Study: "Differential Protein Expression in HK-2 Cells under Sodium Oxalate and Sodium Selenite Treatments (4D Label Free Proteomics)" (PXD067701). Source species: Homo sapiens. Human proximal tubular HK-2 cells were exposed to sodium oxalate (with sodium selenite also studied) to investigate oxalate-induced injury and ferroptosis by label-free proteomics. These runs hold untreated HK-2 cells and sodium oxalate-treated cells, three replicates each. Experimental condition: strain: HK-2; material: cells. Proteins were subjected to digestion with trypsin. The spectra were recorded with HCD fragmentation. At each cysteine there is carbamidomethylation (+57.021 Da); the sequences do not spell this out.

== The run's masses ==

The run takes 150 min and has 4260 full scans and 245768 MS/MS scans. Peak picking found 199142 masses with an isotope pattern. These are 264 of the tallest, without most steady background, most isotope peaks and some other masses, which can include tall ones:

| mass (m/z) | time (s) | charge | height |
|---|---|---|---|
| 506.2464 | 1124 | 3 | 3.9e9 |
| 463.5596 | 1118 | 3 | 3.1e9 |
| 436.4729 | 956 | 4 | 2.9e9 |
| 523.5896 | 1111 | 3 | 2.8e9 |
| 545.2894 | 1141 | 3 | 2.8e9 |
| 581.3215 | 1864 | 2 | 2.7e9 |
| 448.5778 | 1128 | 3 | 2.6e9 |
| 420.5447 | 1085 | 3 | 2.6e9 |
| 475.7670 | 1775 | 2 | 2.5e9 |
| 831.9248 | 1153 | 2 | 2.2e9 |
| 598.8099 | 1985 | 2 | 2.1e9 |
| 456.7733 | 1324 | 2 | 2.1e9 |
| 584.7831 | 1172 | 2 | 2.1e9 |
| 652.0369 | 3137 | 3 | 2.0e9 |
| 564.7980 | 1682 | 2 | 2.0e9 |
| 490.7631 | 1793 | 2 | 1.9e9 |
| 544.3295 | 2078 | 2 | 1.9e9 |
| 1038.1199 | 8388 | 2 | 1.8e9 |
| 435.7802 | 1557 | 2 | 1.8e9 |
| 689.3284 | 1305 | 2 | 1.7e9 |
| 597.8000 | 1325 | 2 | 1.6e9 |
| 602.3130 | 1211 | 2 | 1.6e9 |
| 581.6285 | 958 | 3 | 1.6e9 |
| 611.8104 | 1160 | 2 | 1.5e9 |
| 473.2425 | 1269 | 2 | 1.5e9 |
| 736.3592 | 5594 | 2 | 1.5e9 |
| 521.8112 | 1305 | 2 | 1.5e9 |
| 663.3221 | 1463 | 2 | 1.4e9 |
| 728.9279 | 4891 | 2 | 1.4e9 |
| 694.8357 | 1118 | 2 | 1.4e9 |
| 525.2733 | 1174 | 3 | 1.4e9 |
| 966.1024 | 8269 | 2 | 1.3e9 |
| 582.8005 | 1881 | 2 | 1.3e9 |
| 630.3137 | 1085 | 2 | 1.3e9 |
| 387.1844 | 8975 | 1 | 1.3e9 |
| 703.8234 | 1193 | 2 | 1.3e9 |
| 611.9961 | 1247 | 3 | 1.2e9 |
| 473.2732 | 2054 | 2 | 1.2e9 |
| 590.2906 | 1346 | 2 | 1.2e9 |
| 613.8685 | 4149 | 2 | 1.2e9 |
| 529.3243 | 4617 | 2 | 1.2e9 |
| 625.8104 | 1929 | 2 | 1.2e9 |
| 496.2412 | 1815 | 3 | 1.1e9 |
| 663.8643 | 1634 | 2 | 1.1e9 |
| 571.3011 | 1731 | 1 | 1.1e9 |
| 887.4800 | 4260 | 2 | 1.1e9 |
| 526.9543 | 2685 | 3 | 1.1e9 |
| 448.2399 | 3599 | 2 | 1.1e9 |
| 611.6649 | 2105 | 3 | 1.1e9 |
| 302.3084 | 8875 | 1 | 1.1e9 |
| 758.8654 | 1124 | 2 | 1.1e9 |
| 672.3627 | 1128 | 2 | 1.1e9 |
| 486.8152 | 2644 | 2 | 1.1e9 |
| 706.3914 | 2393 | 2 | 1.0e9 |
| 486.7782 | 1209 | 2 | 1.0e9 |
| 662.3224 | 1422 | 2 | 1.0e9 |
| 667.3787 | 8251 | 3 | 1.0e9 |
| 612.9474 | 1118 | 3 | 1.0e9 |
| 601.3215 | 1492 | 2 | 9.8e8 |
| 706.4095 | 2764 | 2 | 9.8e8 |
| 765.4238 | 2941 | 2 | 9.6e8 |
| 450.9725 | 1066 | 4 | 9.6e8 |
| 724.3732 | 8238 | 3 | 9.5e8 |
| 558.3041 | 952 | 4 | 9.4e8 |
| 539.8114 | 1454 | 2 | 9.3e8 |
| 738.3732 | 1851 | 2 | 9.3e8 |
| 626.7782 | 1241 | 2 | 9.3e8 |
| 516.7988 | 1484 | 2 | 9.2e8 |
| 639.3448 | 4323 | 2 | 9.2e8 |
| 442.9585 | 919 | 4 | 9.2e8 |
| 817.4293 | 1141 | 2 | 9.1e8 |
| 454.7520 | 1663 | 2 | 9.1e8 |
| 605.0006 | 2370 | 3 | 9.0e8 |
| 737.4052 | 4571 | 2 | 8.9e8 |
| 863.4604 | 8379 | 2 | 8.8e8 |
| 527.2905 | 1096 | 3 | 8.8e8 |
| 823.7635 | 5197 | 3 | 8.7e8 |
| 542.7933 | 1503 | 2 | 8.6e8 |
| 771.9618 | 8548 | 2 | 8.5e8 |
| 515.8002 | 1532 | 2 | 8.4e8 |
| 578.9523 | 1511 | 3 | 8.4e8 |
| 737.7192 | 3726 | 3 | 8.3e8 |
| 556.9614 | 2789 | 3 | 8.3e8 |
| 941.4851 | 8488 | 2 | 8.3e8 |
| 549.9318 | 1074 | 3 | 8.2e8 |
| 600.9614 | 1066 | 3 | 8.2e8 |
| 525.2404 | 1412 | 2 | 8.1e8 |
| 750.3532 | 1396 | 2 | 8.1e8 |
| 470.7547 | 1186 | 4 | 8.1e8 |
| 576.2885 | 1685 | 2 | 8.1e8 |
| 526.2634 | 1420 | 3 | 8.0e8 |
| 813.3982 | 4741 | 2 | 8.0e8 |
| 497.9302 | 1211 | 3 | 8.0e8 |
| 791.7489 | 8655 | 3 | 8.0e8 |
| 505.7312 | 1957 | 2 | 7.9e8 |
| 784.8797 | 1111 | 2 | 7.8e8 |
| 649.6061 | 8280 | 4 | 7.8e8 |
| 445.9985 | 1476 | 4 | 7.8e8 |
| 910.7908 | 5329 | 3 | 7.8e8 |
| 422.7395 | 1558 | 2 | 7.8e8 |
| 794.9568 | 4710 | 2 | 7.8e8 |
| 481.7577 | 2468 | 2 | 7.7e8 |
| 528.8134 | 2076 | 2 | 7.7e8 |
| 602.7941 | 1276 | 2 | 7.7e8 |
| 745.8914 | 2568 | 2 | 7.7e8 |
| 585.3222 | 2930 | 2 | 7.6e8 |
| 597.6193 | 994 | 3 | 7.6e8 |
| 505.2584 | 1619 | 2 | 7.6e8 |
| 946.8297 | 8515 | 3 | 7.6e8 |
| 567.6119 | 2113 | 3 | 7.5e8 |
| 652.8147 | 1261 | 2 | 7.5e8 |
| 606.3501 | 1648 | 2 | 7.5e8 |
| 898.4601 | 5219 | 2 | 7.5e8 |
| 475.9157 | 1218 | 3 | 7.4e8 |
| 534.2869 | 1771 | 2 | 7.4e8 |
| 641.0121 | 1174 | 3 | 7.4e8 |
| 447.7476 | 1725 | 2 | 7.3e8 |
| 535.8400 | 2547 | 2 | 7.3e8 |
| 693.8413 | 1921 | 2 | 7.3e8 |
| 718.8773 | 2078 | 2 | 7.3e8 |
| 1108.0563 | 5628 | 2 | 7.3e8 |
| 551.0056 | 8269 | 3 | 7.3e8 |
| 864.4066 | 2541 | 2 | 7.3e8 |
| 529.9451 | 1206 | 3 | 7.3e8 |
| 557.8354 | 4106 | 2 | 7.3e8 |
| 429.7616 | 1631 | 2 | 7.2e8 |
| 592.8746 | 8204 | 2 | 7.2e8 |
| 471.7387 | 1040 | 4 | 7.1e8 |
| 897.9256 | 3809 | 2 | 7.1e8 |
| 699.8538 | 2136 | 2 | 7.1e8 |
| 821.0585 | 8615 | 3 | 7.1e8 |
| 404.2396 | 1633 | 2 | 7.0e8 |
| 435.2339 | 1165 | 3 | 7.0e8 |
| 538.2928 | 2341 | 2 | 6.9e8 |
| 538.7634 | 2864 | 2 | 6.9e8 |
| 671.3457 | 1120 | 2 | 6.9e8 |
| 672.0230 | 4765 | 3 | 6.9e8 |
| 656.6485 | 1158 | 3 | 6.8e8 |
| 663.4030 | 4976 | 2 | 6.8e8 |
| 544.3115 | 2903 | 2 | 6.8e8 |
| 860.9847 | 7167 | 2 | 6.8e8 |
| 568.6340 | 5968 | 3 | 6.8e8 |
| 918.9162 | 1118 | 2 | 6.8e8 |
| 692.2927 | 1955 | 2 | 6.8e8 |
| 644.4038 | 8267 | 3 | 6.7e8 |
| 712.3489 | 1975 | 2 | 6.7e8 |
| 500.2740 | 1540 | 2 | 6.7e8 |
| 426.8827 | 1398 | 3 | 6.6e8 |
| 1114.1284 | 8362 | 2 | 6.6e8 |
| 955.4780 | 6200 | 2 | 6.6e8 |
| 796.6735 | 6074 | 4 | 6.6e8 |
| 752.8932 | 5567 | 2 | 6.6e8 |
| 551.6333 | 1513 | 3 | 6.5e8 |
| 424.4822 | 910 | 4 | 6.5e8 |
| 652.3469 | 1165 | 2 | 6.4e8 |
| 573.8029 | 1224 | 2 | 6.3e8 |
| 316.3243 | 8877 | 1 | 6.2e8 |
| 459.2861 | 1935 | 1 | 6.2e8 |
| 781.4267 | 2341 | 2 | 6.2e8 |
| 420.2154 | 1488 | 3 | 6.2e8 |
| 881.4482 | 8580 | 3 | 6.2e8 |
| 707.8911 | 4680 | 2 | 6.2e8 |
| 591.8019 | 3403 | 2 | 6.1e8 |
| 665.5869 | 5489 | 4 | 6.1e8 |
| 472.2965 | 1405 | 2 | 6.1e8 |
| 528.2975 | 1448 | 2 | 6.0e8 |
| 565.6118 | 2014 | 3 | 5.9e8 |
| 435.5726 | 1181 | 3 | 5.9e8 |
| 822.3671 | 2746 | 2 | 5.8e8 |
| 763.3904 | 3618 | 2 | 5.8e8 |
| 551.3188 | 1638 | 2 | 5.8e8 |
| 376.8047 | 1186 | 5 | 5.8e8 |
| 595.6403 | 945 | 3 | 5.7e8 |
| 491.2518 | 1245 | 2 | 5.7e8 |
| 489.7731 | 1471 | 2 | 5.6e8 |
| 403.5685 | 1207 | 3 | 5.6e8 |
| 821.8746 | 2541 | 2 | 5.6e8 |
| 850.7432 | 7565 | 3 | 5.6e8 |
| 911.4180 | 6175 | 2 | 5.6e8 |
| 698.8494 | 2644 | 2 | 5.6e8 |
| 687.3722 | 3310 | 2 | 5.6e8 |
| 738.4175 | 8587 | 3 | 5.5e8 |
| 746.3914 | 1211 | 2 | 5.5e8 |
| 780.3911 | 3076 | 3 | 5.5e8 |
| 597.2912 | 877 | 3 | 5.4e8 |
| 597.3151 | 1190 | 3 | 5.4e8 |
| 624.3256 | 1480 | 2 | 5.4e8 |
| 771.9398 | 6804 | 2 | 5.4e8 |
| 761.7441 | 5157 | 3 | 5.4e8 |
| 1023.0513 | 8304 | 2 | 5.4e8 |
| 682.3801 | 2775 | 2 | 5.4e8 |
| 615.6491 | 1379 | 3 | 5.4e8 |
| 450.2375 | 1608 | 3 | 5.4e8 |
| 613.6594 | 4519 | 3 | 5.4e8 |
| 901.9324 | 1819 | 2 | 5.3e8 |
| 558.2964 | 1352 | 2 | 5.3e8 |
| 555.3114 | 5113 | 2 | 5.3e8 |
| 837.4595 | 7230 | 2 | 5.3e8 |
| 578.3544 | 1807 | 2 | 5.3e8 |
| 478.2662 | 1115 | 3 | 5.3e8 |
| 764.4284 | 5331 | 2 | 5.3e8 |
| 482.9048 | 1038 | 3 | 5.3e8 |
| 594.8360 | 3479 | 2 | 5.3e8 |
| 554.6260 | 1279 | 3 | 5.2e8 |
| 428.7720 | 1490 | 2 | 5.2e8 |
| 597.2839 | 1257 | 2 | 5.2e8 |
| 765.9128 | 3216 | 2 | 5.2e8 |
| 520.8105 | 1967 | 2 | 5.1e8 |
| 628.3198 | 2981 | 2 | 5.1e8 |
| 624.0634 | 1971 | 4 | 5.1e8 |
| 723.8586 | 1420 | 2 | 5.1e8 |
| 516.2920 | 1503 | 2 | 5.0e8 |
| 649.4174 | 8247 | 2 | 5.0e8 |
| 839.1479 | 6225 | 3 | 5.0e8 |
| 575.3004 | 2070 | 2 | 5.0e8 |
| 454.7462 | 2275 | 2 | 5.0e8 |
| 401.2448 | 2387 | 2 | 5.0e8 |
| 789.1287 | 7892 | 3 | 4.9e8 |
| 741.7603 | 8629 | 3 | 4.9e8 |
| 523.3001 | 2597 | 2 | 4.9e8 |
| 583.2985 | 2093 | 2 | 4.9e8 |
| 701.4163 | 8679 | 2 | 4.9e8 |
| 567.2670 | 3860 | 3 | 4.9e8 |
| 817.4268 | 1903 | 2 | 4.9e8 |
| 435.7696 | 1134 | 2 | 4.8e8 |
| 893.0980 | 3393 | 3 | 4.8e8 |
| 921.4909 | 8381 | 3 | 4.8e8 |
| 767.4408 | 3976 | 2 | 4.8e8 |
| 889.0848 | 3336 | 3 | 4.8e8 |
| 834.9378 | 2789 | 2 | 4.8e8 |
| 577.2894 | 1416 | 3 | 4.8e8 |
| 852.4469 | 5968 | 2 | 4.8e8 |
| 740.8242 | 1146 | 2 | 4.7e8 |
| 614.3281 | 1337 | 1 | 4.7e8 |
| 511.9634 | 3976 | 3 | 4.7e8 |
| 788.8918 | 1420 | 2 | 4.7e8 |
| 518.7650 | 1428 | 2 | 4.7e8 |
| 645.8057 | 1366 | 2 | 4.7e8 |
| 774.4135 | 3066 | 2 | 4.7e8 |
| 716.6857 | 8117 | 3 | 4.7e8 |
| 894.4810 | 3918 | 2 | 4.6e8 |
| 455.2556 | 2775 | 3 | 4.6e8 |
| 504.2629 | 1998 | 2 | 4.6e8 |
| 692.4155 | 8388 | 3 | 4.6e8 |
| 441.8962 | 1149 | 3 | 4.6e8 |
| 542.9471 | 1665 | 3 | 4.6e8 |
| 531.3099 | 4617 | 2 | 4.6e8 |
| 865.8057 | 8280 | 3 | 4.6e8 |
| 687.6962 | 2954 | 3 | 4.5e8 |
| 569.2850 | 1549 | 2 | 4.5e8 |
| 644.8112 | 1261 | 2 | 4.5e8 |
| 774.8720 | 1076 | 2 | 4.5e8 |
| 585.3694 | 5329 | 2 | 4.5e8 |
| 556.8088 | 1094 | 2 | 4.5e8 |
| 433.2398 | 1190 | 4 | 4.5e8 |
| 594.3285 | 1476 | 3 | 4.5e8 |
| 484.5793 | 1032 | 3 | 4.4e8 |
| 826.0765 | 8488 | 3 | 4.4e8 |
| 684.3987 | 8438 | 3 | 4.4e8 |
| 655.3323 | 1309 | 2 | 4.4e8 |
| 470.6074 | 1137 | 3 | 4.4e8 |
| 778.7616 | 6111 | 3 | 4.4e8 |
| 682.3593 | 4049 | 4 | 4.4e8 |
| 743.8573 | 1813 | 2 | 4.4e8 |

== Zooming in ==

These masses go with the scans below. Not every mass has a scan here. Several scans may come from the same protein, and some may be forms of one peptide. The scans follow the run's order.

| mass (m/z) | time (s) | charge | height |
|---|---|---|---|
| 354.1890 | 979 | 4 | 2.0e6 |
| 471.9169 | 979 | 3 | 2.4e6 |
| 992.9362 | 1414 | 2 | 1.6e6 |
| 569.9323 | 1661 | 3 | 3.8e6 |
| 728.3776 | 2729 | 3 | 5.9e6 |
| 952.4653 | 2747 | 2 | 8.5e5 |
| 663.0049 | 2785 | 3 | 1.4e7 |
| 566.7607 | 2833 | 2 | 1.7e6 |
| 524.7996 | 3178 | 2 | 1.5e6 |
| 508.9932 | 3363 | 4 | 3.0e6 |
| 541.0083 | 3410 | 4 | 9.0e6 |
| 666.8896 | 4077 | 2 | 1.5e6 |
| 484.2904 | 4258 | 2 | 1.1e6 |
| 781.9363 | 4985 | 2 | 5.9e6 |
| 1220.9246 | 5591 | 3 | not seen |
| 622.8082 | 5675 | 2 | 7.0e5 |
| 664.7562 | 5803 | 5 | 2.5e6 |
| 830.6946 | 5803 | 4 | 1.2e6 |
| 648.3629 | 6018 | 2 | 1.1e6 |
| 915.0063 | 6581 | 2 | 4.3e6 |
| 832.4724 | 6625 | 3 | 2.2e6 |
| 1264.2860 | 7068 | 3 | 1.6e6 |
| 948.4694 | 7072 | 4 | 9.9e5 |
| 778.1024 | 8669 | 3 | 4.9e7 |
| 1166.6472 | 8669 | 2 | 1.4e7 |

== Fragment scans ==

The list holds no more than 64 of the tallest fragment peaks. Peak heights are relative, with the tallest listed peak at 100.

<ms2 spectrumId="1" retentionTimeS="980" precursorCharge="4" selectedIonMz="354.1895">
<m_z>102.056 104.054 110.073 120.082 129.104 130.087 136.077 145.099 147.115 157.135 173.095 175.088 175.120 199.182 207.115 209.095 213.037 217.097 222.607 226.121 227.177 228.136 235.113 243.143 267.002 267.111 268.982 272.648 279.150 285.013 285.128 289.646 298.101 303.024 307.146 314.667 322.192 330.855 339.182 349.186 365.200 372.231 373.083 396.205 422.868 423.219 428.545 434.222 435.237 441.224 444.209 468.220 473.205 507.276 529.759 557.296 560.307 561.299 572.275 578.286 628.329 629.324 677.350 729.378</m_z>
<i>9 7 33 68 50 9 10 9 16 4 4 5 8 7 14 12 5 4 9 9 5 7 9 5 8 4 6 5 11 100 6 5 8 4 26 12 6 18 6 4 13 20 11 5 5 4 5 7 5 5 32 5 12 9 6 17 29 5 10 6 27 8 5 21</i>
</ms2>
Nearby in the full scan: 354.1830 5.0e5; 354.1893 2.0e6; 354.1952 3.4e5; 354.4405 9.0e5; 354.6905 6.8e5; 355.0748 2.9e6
Marked peaks: 147.115 [y1 +K], 307.146 [y2 +C], 444.209 [y3 +H], 222.607 [y3++], 557.296 [y4 +L], 279.150 [y4++], 628.329 [y5 +A], 314.667 [y5++], 729.378 [y6 +T], 529.759 [y9++ +DDV], 396.205 [y10+++ +K], 434.222 [y11+++ +N], 228.136 [b2 +IN], 129.104 [y1-H2O], 130.087 [y1-NH3], 322.192 [int ALH], 473.205 [int NKDD], 110.073 [immonium H]
Sequences that fit:
1. INKDDVTALHCK (prob. 99%)
From: Signal recognition particle subunit SRP72 (SRP72, O76094)

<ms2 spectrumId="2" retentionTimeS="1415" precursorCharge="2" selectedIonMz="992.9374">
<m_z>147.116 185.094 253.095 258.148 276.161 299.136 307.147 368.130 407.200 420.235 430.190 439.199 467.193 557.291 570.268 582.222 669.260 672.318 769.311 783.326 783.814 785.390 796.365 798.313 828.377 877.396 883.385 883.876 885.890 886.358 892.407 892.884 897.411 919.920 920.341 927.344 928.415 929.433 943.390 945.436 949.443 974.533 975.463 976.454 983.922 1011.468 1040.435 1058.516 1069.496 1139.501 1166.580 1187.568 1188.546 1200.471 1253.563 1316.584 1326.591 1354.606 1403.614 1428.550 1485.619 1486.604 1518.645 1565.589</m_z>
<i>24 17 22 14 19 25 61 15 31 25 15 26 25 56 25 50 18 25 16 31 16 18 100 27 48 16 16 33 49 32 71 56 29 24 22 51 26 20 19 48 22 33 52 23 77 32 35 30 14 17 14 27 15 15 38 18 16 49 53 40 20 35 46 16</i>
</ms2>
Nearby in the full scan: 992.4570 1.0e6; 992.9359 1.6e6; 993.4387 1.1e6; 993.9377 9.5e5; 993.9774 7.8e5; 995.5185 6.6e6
Marked peaks: 147.116 [y1 +K], 307.147 [y2 +C], 420.235 [y3 +L], 557.291 [y4 +H], 672.318 [y5 +D], 785.390 [y6 +L], 945.436 [y7 +C], 1058.516 [y8 +I], 1187.568 [y9 +E], 1316.584 [y10 +E], 1403.614 [y11 +S], 1518.645 [y12 +D], 828.377 [y13++ +H], 885.890 [y14++ +D], 943.390 [y15++ +D], 467.193 [b4], 582.222 [b5 +D], 669.260 [b6 +S], 798.313 [b7 +E], 927.344 [b8 +E], 1040.435 [b9 +I], 1200.471 [b10 +C], 1428.550 [b12 +LD], 1565.589 [b13 +H], 783.326 [b13++], 928.415 [y7-NH3], 439.199 [a4], 983.922 [prec-H2O++], 253.095 [int DH]
Sequences that fit:
1. VDDHDSEEICLDHLCK (prob. 99%)
From: Zinc finger CCCH-type antiviral protein 1 (ZC3HAV1, Q7Z2W4)

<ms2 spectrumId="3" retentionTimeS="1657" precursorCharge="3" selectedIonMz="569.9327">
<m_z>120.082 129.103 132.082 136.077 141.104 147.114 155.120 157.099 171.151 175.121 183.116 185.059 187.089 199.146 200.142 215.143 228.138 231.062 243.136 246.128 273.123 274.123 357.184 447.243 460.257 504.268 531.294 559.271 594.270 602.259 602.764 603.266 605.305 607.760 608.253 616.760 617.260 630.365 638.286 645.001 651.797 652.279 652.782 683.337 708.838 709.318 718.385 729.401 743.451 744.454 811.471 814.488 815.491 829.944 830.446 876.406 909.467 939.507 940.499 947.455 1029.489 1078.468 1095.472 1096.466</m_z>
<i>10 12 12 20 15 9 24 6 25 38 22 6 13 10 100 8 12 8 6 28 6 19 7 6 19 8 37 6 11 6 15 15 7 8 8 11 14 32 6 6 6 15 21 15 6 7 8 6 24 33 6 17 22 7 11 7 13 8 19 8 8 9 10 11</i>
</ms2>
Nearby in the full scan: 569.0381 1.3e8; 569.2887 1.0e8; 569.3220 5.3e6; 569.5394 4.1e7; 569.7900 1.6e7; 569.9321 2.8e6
Marked peaks: 147.114 [y1 +K], 447.243 [y3 +HY], 876.406 [y6 +YEH], 947.455 [y7 +A], 1078.468 [y8 +M], 274.123 [b2 +SW], 129.103 [y1-H2O], 652.279 [y10-H2O++], 652.782 [y10-NH3++], 708.838 [y11-H2O++], 709.318 [y11-NH3++], 246.128 [a2], 136.077 [immonium Y]
Sequences that fit:
1. SWLENMAYEHHYK (prob. 75%)
From: ATP-dependent RNA helicase DDX3X (DDX3X, O00571) (or a close relative), if the peptide is right

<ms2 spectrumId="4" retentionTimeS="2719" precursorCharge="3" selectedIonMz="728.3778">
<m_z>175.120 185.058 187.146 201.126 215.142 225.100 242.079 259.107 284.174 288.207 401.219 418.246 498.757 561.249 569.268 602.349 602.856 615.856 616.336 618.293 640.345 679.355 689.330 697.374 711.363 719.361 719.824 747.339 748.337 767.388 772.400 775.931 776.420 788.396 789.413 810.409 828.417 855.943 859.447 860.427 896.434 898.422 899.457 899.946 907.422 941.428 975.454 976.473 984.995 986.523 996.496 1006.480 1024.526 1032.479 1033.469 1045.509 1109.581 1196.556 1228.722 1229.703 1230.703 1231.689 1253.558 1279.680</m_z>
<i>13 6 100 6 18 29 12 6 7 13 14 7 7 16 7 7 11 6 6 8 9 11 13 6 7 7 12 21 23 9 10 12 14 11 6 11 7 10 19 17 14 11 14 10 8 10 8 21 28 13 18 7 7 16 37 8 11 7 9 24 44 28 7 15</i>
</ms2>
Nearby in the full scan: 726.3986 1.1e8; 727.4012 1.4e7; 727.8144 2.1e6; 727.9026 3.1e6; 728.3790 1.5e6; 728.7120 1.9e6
Marked peaks: 175.120 [y1 +R], 288.207 [y2 +L], 986.523 [y9], 855.943 [y17++], 569.268 [b6-NH3], 996.496 [b21-NH3++]
Sequences that fit:
1. AVMNGLAPGSNGQDKATADPLR (prob. 55%)
From: Sorbin and SH3 domain-containing protein 1 (SORBS1, Q9BX66), if the peptide is right

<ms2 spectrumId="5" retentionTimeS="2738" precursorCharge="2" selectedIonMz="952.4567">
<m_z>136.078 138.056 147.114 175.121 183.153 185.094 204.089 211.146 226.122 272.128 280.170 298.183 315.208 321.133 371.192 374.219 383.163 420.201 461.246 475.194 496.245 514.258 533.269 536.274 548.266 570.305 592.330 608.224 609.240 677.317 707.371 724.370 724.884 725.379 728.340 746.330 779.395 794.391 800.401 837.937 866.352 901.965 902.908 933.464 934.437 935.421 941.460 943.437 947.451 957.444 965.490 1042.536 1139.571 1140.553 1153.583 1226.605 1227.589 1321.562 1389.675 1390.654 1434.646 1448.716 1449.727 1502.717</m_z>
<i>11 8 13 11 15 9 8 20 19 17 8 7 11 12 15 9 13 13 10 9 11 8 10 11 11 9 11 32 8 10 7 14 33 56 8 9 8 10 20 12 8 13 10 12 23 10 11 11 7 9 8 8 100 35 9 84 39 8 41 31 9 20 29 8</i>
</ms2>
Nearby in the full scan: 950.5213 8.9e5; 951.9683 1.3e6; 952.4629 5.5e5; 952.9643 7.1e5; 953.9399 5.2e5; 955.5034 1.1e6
Marked peaks: 147.114 [y1 +K], 947.451 [y7], 1321.562 [y10 +ENM], 1434.646 [y11 +L], 902.908 [y14++ +PSW], 957.444 [b8], 943.437 [prec-H2O++], 136.078 [immonium Y]
Sequences that fit:
1. VPSWLENMAYEHHYK (prob. 50%)
From: ATP-dependent RNA helicase DDX3X (DDX3X, O00571) (or a close relative), if the peptide is right

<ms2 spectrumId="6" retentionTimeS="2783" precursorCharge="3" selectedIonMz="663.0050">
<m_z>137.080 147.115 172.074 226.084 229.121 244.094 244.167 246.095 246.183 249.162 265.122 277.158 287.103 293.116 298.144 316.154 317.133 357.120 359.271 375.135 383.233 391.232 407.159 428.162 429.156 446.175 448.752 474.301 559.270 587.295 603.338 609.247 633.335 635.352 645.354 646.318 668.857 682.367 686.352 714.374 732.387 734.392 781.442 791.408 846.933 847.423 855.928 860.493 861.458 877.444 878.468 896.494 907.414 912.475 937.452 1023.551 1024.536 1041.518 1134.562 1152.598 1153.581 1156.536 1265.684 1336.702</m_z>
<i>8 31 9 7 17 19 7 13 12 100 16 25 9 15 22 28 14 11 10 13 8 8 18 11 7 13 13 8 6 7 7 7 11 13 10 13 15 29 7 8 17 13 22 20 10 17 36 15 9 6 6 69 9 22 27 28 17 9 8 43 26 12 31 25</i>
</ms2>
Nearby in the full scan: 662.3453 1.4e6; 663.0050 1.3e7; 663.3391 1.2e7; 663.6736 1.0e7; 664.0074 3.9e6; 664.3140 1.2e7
Marked peaks: 633.335 [y10++], 855.928 [y14++], 937.452 [y15++ +Y], 277.158 [b2 +LY], 249.162 [a2]
Sequences that fit:
1. LYGCLDRLFVCASWAR (prob. 60%)
From: Matrix metalloproteinase-23 (MMP23B, O75900), if the peptide is right

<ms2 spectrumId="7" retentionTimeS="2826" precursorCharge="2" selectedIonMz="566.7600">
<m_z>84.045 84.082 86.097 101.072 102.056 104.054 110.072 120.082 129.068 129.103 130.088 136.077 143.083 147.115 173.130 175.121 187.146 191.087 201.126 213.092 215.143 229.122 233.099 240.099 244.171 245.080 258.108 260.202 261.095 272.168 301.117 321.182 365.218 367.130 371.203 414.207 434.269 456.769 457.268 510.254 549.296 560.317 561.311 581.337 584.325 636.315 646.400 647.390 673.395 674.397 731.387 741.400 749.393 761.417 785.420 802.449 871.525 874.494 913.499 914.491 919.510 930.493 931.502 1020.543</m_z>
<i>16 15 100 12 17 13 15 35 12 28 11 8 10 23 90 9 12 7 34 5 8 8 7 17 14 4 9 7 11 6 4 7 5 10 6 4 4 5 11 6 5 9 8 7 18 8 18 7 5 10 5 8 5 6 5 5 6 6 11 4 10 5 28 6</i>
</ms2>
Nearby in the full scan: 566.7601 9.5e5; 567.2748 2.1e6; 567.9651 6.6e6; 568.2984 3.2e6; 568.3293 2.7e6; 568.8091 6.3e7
Marked peaks: 147.115 [y1 +K], 321.182 [y3 +SS], 434.269 [y4 +L], 581.337 [y5 +F], 245.080 [b2 +ED], 129.103 [y1-H2O], 130.088 [y1-NH3], 102.056 [a1], 84.045 [immonium E-H2O], 84.082 [immonium K-NH3], 86.097 [immonium L/I], 120.082 [immonium F]
Sequences that fit:
1. EDFCFLSSK (prob. 85%)
From: Zinc finger CCCH-type antiviral protein 1 (ZC3HAV1, Q7Z2W4)

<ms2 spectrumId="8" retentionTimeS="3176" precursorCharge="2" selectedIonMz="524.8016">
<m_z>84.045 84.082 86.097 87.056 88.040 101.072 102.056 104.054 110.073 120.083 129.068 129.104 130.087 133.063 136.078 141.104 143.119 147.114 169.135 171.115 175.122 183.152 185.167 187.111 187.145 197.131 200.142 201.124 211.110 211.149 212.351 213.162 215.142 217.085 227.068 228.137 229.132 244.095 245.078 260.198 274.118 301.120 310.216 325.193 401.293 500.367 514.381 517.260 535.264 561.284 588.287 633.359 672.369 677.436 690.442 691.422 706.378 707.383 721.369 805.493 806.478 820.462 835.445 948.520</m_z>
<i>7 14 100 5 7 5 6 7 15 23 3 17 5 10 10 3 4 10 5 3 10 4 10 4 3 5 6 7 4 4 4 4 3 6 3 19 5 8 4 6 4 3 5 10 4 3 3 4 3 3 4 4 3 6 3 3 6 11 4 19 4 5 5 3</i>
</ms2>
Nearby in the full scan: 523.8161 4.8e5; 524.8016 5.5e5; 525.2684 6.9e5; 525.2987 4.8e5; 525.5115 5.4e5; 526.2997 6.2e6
Marked peaks: 175.122 [y1 +R], 401.293 [y3 +IL], 514.381 [y4 +L], 677.436 [y5 +Y], 805.493 [y7 +GA], 244.095 [b2 +DQ], 301.120 [b3 +G], 227.068 [b2-NH3], 88.040 [a1], 84.045 [immonium Q-NH3], 86.097 [immonium L/I], 101.072 [immonium Q], 136.078 [immonium Y]
Sequences that fit:
1. DQGAYLILR (prob. 80%)
From: Protein HGH1 homolog (HGH1, Q9BTY7), if the peptide is right

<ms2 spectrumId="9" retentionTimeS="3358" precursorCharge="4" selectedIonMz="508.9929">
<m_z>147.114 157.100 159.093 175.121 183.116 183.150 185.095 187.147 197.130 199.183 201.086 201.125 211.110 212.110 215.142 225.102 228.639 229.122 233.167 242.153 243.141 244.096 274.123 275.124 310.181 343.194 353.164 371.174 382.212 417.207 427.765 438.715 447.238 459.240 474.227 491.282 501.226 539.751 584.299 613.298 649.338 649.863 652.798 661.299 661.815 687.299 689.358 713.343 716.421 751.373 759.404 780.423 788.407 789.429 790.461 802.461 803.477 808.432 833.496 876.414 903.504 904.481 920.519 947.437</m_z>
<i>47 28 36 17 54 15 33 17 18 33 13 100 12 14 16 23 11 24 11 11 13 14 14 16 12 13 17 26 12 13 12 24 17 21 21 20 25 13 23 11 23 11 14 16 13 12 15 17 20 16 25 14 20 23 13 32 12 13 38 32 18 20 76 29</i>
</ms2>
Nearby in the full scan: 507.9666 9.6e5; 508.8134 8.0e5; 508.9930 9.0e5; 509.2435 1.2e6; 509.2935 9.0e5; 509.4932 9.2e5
Marked peaks: 147.114 [y1 +K], 310.181 [y2 +Y], 447.238 [y3 +H], 584.299 [y4 +H], 713.343 [y5 +E], 876.414 [y6 +Y], 438.715 [y6++], 947.437 [y7 +A], 474.227 [y7++], 539.751 [y8++ +M], 661.299 [y10++ +EN], 229.122 [b2 +EV], 211.110 [b2-H2O], 201.125 [a2], 353.164 [int PSW-H2O], 371.174 [int PSW], 159.093 [immonium W]
Sequences that fit:
1. EVPSWLENMAYEHHYK (prob. 99%)
From: ATP-dependent RNA helicase DDX3X (DDX3X, O00571) (or a close relative)

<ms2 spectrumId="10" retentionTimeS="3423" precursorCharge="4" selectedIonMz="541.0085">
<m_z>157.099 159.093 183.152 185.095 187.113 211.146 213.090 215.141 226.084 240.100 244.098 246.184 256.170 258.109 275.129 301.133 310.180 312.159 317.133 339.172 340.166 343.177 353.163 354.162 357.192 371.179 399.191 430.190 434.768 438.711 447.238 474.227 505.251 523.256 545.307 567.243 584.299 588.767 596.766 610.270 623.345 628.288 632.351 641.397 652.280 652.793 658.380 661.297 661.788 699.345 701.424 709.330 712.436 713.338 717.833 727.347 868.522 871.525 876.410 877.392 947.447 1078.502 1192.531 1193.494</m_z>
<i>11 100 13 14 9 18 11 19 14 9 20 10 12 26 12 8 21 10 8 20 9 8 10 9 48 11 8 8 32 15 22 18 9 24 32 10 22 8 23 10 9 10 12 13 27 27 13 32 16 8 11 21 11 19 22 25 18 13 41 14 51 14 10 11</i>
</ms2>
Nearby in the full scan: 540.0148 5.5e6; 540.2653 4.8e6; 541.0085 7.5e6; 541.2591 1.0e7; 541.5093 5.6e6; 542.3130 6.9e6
Relative to scan 9, the neutral mass is about 128.06 Da heavier. Shared peaks include scan 9's y3, y4, y5, y6, y6++, y7, y7++ and y10++.
Marked peaks: 310.180 [y2 +YK], 447.238 [y3 +H], 584.299 [y4 +H], 713.338 [y5 +E], 876.410 [y6 +Y], 438.711 [y6++], 947.447 [y7 +A], 474.227 [y7++], 1078.502 [y8 +M], 1192.531 [y9 +N], 596.766 [y9++], 661.297 [y10++ +E], 717.833 [y11++ +L], 258.109 [b2 +QE], 727.347 [b6], 430.190 [y6-NH3++], 652.280 [y10-H2O++], 240.100 [b2-H2O], 339.172 [b3-H2O], 523.256 [b5-H2O], 709.330 [b6-H2O], 157.099 [int PS-CO], 185.095 [int PS], 275.129 [int HH], 301.133 [int HY], 317.133 [int NMA], 159.093 [immonium W]
Sequences that fit:
1. QEVPSWLENMAYEHHYK (prob. 99%)
From: ATP-dependent RNA helicase DDX3X (DDX3X, O00571) (or a close relative)

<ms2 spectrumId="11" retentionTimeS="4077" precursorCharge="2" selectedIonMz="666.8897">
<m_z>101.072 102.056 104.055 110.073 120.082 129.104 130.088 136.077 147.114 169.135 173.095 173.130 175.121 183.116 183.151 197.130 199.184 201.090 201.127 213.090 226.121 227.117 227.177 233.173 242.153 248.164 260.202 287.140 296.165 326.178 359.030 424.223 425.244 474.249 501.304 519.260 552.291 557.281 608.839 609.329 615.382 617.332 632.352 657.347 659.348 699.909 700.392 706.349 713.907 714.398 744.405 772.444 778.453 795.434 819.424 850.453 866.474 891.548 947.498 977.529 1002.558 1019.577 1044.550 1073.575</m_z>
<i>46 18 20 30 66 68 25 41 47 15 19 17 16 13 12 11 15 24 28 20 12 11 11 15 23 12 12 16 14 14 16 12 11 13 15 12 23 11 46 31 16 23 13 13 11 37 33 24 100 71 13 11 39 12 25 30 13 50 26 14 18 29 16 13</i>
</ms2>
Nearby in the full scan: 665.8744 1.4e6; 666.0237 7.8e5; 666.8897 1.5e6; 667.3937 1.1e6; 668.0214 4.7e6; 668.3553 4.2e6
Marked peaks: 147.114 [y1 +K], 260.202 [y2 +I], 615.382 [y5 +NQI], 778.453 [y6 +Y], 891.548 [y7 +L], 201.090 [b2 +EA], 1073.575 [b9], 129.104 [y1-H2O], 130.088 [y1-NH3], 1002.558 [y8-NH3], 296.165 [b3-H2O], 424.223 [b4-H2O], 102.056 [a1], 173.095 [a2], 519.260 [int QLYN], 101.072 [immonium Q], 136.077 [immonium Y]
Sequences that fit:
1. EALQLYNQIIK (prob. 99%)
From: Signal recognition particle subunit SRP72 (SRP72, O76094)

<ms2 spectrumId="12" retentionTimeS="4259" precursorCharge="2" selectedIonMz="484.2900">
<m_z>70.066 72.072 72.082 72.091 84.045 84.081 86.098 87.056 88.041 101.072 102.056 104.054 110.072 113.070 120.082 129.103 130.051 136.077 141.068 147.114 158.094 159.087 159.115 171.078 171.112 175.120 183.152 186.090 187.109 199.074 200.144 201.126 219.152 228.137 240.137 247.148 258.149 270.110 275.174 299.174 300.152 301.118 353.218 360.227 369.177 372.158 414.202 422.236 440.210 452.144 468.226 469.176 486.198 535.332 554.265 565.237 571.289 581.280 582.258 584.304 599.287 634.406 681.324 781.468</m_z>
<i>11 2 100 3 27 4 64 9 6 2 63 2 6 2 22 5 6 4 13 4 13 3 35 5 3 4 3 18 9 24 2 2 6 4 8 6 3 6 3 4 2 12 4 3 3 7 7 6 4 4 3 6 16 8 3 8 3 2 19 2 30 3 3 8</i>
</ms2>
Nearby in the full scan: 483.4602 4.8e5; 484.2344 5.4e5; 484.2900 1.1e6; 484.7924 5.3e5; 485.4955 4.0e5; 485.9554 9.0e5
Marked peaks: 147.114 [y1 +K], 275.174 [y2 +Q], 535.332 [y4 +IF], 781.468 [y6 +FV], 187.109 [b2 +SV], 129.103 [y1-H2O], 258.149 [y2-NH3], 159.115 [a2], 72.082 [immonium V], 84.045 [immonium Q-NH3], 84.081 [immonium K-NH3], 86.098 [immonium L/I], 101.072 [immonium Q], 120.082 [immonium F]
Sequences that fit:
1. SVFVIFQK (prob. 75%)
From: Zinc finger CCCH-type antiviral protein 1 (ZC3HAV1, Q7Z2W4), if the peptide is right

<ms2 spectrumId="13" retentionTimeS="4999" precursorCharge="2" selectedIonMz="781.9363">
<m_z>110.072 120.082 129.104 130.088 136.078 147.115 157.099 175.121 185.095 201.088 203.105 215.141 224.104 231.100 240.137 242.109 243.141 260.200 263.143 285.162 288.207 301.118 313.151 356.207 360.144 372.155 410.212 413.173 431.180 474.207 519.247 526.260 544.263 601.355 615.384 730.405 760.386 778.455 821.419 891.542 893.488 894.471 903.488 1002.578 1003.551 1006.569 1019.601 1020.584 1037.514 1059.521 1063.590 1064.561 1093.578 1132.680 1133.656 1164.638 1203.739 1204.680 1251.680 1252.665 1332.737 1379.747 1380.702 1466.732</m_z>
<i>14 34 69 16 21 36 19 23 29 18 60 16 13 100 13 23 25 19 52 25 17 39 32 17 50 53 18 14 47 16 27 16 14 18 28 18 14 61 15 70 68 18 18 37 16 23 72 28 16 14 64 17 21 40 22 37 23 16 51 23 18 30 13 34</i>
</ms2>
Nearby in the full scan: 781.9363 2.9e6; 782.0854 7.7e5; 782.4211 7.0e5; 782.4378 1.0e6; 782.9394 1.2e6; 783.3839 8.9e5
Relative to scan 11, this peptide measures about 230.09 Da heavier. Recurring here: scan 11's y1, y2, y5, y6 and y7. Shifted by that mass: scan 11's b2 to 431.180 (b4 here).
Marked peaks: 147.115 [y1 +K], 260.200 [y2 +I], 615.384 [y5 +NQI], 778.455 [y6 +Y], 891.542 [y7 +L], 1019.601 [y8 +Q], 1132.680 [y9 +L], 1203.739 [y10 +A], 231.100 [b2 +TE], 360.144 [b3 +E], 431.180 [b4 +A], 544.263 [b5 +L], 129.104 [y1-H2O], 130.088 [y1-NH3], 1002.578 [y8-NH3], 413.173 [b4-H2O], 526.260 [b5-H2O], 203.105 [a2], 136.078 [immonium Y]
Sequences that fit:
1. TEEALQLYNQIIK (prob. 99%)
From: Signal recognition particle subunit SRP72 (SRP72, O76094)

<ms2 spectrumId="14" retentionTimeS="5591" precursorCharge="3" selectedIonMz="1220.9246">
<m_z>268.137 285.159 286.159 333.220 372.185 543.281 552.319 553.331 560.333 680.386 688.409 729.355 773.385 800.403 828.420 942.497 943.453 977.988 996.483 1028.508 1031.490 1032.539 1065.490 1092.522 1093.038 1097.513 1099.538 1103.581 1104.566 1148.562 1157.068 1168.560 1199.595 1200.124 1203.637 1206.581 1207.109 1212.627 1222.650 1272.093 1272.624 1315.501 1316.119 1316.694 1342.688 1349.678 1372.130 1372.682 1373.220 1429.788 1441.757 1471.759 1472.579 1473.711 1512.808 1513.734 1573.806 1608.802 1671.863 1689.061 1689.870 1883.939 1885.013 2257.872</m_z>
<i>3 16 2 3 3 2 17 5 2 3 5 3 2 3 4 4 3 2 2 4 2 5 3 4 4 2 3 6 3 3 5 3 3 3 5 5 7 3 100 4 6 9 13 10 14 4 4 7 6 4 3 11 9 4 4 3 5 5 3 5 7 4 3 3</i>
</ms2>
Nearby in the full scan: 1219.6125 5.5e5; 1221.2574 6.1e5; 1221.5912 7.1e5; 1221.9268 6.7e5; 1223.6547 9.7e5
Marked peaks: 560.333 [y5], 688.409 [y6 +Q], 1032.539 [y9 +TQD], 1103.581 [y10 +A], 1883.939 [y16], 1092.522 [y19++ +EGN], 1157.068 [y20++ +E], 1206.581 [y21++ +V], 1272.093 [y22++ +M], 285.159 [b3 +NAV], 372.185 [b4 +S], 1031.490 [b10], 543.281 [y10-H2O++]
Sequences that fit:
1. NAVSGSECLLSMVEEGNPHHYFVATQDQNLSVK (prob. 90%)
From: rRNA-processing protein UTP23 homolog (UTP23, Q9BRU9)

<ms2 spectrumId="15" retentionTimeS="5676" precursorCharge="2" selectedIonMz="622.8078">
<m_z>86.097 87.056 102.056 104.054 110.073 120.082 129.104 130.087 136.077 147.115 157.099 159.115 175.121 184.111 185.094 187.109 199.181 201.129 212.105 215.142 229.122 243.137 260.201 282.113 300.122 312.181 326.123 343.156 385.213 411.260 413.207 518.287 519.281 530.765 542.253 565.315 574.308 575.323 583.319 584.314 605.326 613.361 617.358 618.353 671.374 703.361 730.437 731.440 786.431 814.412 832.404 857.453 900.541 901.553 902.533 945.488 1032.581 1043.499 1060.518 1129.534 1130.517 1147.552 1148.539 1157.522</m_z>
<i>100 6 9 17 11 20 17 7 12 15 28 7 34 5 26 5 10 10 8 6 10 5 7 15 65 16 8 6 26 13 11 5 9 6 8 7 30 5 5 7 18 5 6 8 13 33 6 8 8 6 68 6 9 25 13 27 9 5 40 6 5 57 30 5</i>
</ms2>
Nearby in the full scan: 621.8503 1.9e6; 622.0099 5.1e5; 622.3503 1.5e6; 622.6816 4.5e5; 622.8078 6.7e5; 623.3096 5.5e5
Marked peaks: 175.121 [y1 +R], 312.181 [y2 +H], 703.361 [y5 +EYV], 832.404 [y6 +E], 945.488 [y7 +I], 1060.518 [y8 +D], 530.765 [y8++], 1147.552 [y9 +S], 185.094 [b2 +PS], 300.122 [b3 +D], 413.207 [b4 +I], 542.253 [b5 +E], 1043.499 [y8-NH3], 1129.534 [y9-H2O], 1130.517 [y9-NH3], 282.113 [b3-H2O], 157.099 [a2], 385.213 [a4], 215.142 [int IE-CO], 229.122 [int DI], 243.137 [int IE], 86.097 [immonium L/I], 102.056 [immonium E], 110.073 [immonium H], 136.077 [immonium Y]
Sequences that fit:
1. PSDIEEYVHR (prob. 99%)
From: ATP-dependent RNA helicase DDX3X (DDX3X, O00571) (or a close relative)

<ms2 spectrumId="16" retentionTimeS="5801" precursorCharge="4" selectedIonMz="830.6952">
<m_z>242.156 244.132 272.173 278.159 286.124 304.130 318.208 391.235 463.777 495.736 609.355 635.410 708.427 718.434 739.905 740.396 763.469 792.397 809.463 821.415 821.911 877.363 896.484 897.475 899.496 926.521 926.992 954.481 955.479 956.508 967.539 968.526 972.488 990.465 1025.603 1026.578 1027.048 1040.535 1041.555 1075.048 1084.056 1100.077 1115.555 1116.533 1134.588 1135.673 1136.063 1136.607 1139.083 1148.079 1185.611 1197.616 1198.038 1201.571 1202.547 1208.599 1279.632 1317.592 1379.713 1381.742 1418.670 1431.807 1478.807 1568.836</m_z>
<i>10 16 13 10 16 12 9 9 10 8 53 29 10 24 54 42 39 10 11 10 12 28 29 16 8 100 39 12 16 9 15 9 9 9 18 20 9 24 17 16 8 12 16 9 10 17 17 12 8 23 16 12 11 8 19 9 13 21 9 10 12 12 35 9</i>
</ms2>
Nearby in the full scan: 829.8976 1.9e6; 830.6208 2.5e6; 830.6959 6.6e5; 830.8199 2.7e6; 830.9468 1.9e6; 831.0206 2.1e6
Marked peaks: 635.410 [y5], 318.208 [y5++], 763.469 [y7 +GA], 1025.603 [y9 +VY], 1568.836 [b13], 1040.535 [b18++], 1084.056 [b19++ +S], 1148.079 [b20++ +Q], 1197.616 [b21++ +V], 1075.048 [b19-H2O++], 1139.083 [b20-H2O++]
Sequences that fit:
1. FERPQYAEILLAHPDAPMSQVYGAPHLLR (prob. 90%)
From: Mortality factor 4-like protein 2 (MORF4L2, Q15014)

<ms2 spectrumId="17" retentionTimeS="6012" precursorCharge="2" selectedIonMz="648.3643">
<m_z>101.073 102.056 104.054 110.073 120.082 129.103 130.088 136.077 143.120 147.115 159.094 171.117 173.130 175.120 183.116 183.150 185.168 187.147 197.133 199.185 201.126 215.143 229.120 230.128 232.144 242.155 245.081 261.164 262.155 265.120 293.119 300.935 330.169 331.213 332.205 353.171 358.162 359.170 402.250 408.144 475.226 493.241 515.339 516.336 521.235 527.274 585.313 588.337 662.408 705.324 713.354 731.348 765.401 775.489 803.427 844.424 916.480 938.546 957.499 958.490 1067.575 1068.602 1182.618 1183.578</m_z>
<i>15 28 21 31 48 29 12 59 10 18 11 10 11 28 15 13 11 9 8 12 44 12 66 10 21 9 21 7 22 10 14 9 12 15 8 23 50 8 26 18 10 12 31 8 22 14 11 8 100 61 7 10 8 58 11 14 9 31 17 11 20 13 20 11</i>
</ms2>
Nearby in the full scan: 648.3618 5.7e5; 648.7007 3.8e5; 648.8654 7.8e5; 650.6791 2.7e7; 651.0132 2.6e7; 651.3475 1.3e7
Marked peaks: 175.120 [y1 +R], 232.144 [y2 +G], 331.213 [y3 +V], 402.250 [y4 +A], 515.339 [y5 +L], 662.408 [y6 +F], 775.489 [y7 +I], 938.546 [y8 +Y], 1067.575 [y9 +E], 1182.618 [y10 +D], 229.120 [b2 +LD], 358.162 [b3 +E], 521.235 [b4 +Y], 201.126 [a2], 330.169 [a3], 245.081 [int DE], 261.164 [int IF], 408.144 [int DEY], 102.056 [immonium E], 120.082 [immonium F], 136.077 [immonium Y]
Sequences that fit:
1. LDEYIFLAVGR (prob. 99%)
From: ATP-dependent RNA helicase DDX3X (DDX3X, O00571) (or a close relative)

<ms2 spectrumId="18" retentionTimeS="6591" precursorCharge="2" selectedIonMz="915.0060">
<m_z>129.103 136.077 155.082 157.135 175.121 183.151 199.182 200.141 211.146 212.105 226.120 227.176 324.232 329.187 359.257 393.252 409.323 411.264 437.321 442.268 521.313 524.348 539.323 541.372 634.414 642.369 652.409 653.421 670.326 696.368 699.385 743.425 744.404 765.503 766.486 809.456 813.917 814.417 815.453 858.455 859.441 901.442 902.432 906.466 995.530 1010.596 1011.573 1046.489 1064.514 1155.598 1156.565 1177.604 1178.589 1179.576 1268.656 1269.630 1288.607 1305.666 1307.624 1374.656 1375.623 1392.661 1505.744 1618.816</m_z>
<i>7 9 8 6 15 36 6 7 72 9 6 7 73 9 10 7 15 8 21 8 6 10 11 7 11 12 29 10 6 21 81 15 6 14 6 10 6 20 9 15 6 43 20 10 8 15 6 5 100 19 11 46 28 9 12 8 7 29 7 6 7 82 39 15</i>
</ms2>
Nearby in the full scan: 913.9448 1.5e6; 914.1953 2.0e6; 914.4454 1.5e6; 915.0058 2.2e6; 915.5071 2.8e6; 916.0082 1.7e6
Marked peaks: 175.121 [y1 +R], 642.369 [y6], 699.385 [y7 +G], 814.417 [y8 +D], 901.442 [y9 +S], 1064.514 [y10 +Y], 1177.604 [y11 +I], 1305.666 [y12 +Q], 1392.661 [y13 +S], 1505.744 [y14 +L], 1618.816 [y15 +I], 858.455 [y16++ +P], 211.146 [b2 +LP], 324.232 [b3 +I], 437.321 [b4 +L], 524.348 [b5 +S], 652.409 [b6 +Q], 765.503 [b7 +I], 1046.489 [y10-H2O], 1288.607 [y12-NH3], 1374.656 [y13-H2O], 1375.623 [y13-NH3], 183.151 [a2], 409.323 [a4], 906.466 [prec-NH3++], 155.082 [int GP], 199.182 [int IL-CO], 212.105 [int GPG], 227.176 [int IL], 329.187 [int LSQ], 411.264 [int PILS], 442.268 [int ILSQ], 539.323 [int PILSQ], 136.077 [immonium Y]
Sequences that fit:
1. LPILSQIYSDGPGEALR (prob. 99%)
From: ATP-dependent RNA helicase DDX3X (DDX3X, O00571)

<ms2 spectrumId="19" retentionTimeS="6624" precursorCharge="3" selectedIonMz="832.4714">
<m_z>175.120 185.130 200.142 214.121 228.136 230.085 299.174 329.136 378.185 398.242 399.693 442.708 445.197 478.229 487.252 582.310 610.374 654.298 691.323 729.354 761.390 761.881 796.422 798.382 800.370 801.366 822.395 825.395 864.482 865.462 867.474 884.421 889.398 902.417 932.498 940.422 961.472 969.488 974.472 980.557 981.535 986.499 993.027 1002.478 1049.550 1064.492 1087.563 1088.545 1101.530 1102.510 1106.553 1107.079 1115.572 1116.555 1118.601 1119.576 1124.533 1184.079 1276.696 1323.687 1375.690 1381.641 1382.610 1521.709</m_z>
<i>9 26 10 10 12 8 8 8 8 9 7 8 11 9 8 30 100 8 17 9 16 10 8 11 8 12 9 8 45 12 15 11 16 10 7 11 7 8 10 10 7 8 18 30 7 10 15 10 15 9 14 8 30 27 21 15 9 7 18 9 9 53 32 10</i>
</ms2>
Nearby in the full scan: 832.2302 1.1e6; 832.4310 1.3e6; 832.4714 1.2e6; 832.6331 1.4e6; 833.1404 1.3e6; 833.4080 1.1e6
Marked peaks: 175.120 [y1 +R], 610.374 [y6], 796.422 [y8 +AD], 867.474 [y9 +A], 980.557 [y10 +L], 864.482 [y17++], 993.027 [y20++ +AAD], 1049.550 [y21++ +L], 185.130 [b2 +AL], 398.242 [b4 +VN], 865.462 [b9], 299.174 [int NLA]
Sequences that fit:
1. ALVNLAADPGLHETLLAADPGLPAR (prob. 90%)
From: Protein HGH1 homolog (HGH1, Q9BTY7)

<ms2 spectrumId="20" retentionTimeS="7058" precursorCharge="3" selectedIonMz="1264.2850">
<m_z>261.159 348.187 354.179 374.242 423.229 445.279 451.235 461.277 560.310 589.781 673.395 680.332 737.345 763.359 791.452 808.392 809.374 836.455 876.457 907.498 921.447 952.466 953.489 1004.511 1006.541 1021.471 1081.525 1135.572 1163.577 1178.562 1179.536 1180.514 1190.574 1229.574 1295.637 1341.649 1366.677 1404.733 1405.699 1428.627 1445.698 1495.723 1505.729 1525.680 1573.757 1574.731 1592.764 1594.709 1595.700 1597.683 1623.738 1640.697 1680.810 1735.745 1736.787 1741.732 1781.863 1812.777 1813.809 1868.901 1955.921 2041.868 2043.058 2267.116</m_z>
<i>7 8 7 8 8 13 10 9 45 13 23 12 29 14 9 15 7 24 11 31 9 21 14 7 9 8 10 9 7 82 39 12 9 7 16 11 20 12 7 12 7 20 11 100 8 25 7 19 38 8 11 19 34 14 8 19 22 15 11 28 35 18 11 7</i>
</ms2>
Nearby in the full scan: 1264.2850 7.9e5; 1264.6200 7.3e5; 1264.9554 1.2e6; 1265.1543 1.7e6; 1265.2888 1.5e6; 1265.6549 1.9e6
Marked peaks: 423.229 [y3 +TFR], 737.345 [y6 +GPC], 808.392 [y7 +A], 921.447 [y8 +L], 1178.562 [y10 +PC], 589.781 [y10++], 1428.627 [y12 +SY], 1525.680 [y13 +P], 763.359 [y13++], 1640.697 [y14 +D], 1741.732 [y15 +T], 1812.777 [y16 +A], 876.457 [b9], 1004.511 [b10 +Q], 1190.574 [b12 +GE], 1404.733 [b14 +TL], 1505.729 [b15 +T], 1592.764 [b16 +S]
Sequences that fit:
1. GVEHPLSGVQGETLTSWSLATDPSYPCLAGPCTFR (prob. 90%)
From: ATPase family AAA domain-containing protein 3B (ATAD3B, Q5T9A4)

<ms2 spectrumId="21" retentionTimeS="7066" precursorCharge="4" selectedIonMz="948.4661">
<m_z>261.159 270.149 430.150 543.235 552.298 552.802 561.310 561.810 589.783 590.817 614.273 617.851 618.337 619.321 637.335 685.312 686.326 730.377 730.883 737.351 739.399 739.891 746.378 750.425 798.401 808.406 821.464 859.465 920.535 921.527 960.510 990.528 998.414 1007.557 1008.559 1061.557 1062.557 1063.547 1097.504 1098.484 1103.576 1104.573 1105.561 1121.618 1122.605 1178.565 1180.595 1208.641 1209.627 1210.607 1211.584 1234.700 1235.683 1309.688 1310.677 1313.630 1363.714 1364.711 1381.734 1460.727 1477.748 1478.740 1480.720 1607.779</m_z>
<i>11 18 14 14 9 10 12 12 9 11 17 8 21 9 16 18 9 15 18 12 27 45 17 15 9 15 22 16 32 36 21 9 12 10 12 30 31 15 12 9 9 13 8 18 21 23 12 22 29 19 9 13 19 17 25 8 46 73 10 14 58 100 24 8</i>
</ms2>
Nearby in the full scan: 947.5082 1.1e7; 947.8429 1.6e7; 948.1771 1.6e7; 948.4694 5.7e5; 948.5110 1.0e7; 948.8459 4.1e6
The same neutral mass as scan 20, at another charge and at about the same time. Recurring here: scan 20's y6, y10 and y10++.
Marked peaks: 737.351 [y6], 1178.565 [y10], 589.783 [y10++], 1061.557 [b11], 1062.557 [b11 iso1]
Sequences that fit:
1. GVEHPLSGVQGETLTSWSLATDPSYPCLAGPCTFR (prob. 60%)
From: ATPase family AAA domain-containing protein 3B (ATAD3B, Q5T9A4), if the peptide is right

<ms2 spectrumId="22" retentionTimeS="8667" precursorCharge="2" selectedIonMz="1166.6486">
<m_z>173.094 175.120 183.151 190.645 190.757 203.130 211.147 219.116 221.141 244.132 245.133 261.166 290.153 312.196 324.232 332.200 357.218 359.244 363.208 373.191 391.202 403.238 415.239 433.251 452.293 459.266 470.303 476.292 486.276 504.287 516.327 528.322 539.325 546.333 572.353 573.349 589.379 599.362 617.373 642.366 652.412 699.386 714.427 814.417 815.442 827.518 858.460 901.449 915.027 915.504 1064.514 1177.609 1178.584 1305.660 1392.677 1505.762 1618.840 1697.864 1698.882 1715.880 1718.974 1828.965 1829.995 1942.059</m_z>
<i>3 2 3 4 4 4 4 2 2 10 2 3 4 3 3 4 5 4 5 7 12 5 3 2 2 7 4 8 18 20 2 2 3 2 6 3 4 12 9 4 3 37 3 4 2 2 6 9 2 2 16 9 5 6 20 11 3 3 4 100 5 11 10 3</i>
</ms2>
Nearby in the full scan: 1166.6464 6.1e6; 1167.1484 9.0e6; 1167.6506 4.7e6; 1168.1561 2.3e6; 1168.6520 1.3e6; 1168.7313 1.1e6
Relative to scan 18, the neutral mass is about 503.29 Da heavier. Shared peaks include scan 18's y9, y10, y11, y12, y13, y14, y15 and y16++. Shifted by that mass: that scan's b2 to 714.427 (b7 here), b3 to 827.518 (b8 here).
Marked peaks: 175.120 [y1 +R], 359.244 [y3 +AL], 642.366 [y6 +PGE], 699.386 [y7 +G], 814.417 [y8 +D], 901.449 [y9 +S], 1064.514 [y10 +Y], 1177.609 [y11 +I], 1305.660 [y12 +Q], 1392.677 [y13 +S], 1505.762 [y14 +L], 1618.840 [y15 +I], 858.460 [y16++ +P], 173.094 [b2 +TA], 244.132 [b3 +A], 391.202 [b4 +F], 504.287 [b5 +L], 617.373 [b6 +L], 714.427 [b7 +P], 827.518 [b8 +I], 1698.882 [y16-NH3], 373.191 [b4-H2O], 486.276 [b5-H2O], 599.362 [b6-H2O], 363.208 [a4], 476.292 [a5], 589.379 [a6], 183.151 [int LP-CO], 211.147 [int LP], 219.116 [int AF], 290.153 [int AAF], 324.232 [int LLP], 332.200 [int AFL], 403.238 [int AAFL], 539.325 [int PILSQ], 652.412 [int PILSQI]
Sequences that fit:
1. TAAFLLPILSQIYSDGPGEALR (prob. 99%)
From: ATP-dependent RNA helicase DDX3X (DDX3X, O00571)

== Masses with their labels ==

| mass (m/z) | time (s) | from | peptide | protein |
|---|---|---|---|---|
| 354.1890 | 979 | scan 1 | INKDDVTALHCK | SRP72 |
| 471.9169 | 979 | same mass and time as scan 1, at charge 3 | INKDDVTALHCK | SRP72 |
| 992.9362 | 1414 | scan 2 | VDDHDSEEICLDHLCK | ZC3HAV1 |
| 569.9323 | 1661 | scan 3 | SWLENMAYEHHYK (uncertain) | DDX3X (or a close relative), if the peptide is right |
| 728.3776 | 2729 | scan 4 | AVMNGLAPGSNGQDKATADPLR (uncertain) | SORBS1, if the peptide is right |
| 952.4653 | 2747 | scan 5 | VPSWLENMAYEHHYK (uncertain) | DDX3X (or a close relative), if the peptide is right |
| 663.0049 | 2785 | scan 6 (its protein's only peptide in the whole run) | LYGCLDRLFVCASWAR (uncertain) | MMP23B, if the peptide is right (rests on one peptide) |
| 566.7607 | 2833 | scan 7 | EDFCFLSSK | ZC3HAV1 |
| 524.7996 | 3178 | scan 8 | DQGAYLILR (uncertain) | HGH1, if the peptide is right |
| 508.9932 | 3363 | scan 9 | EVPSWLENMAYEHHYK | DDX3X (or a close relative) |
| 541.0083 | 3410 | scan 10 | QEVPSWLENMAYEHHYK | DDX3X (or a close relative) |
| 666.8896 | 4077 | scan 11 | EALQLYNQIIK | SRP72 |
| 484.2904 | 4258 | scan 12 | SVFVIFQK (uncertain) | ZC3HAV1, if the peptide is right |
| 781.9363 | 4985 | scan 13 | TEEALQLYNQIIK | SRP72 |
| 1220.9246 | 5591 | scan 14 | NAVSGSECLLSMVEEGNPHHYFVATQDQNLSVK | UTP23 |
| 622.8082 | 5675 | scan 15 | PSDIEEYVHR | DDX3X (or a close relative) |
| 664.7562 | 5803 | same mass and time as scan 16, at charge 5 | FERPQYAEILLAHPDAPMSQVYGAPHLLR | MORF4L2 |
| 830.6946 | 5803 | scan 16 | FERPQYAEILLAHPDAPMSQVYGAPHLLR | MORF4L2 |
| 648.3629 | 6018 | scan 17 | LDEYIFLAVGR | DDX3X (or a close relative) |
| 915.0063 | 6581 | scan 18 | LPILSQIYSDGPGEALR | DDX3X |
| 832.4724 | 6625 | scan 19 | ALVNLAADPGLHETLLAADPGLPAR | HGH1 |
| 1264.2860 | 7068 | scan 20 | GVEHPLSGVQGETLTSWSLATDPSYPCLAGPCTFR | ATAD3B |
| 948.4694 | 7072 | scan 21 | GVEHPLSGVQGETLTSWSLATDPSYPCLAGPCTFR (uncertain) | ATAD3B, if the peptide is right |
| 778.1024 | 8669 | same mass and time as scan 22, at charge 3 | TAAFLLPILSQIYSDGPGEALR | DDX3X |
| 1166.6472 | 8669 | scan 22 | TAAFLLPILSQIYSDGPGEALR | DDX3X |

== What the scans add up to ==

- Scans 1, 11 and 13: 3 peptides of Signal recognition particle subunit SRP72 (SRP72, O76094). These scans cover residues 40-51 and 242-254 of its 671 residues.
- Scans 2 and 7: 2 peptides of Zinc finger CCCH-type antiviral protein 1 (ZC3HAV1, Q7Z2W4). These scans cover residues 504-519 and 718-726 of its 902 residues. Scan 12 may belong here too.
- Scans 9, 10, 15, 17, 18 and 22: 6 peptides of ATP-dependent RNA helicase DDX3X (DDX3X, O00571). These scans cover residues 231-252, 397-407, 519-528 and 565-581 of its 662 residues. 4 of the peptides could also come from a close relative. Scans 3 and 5 may belong here too.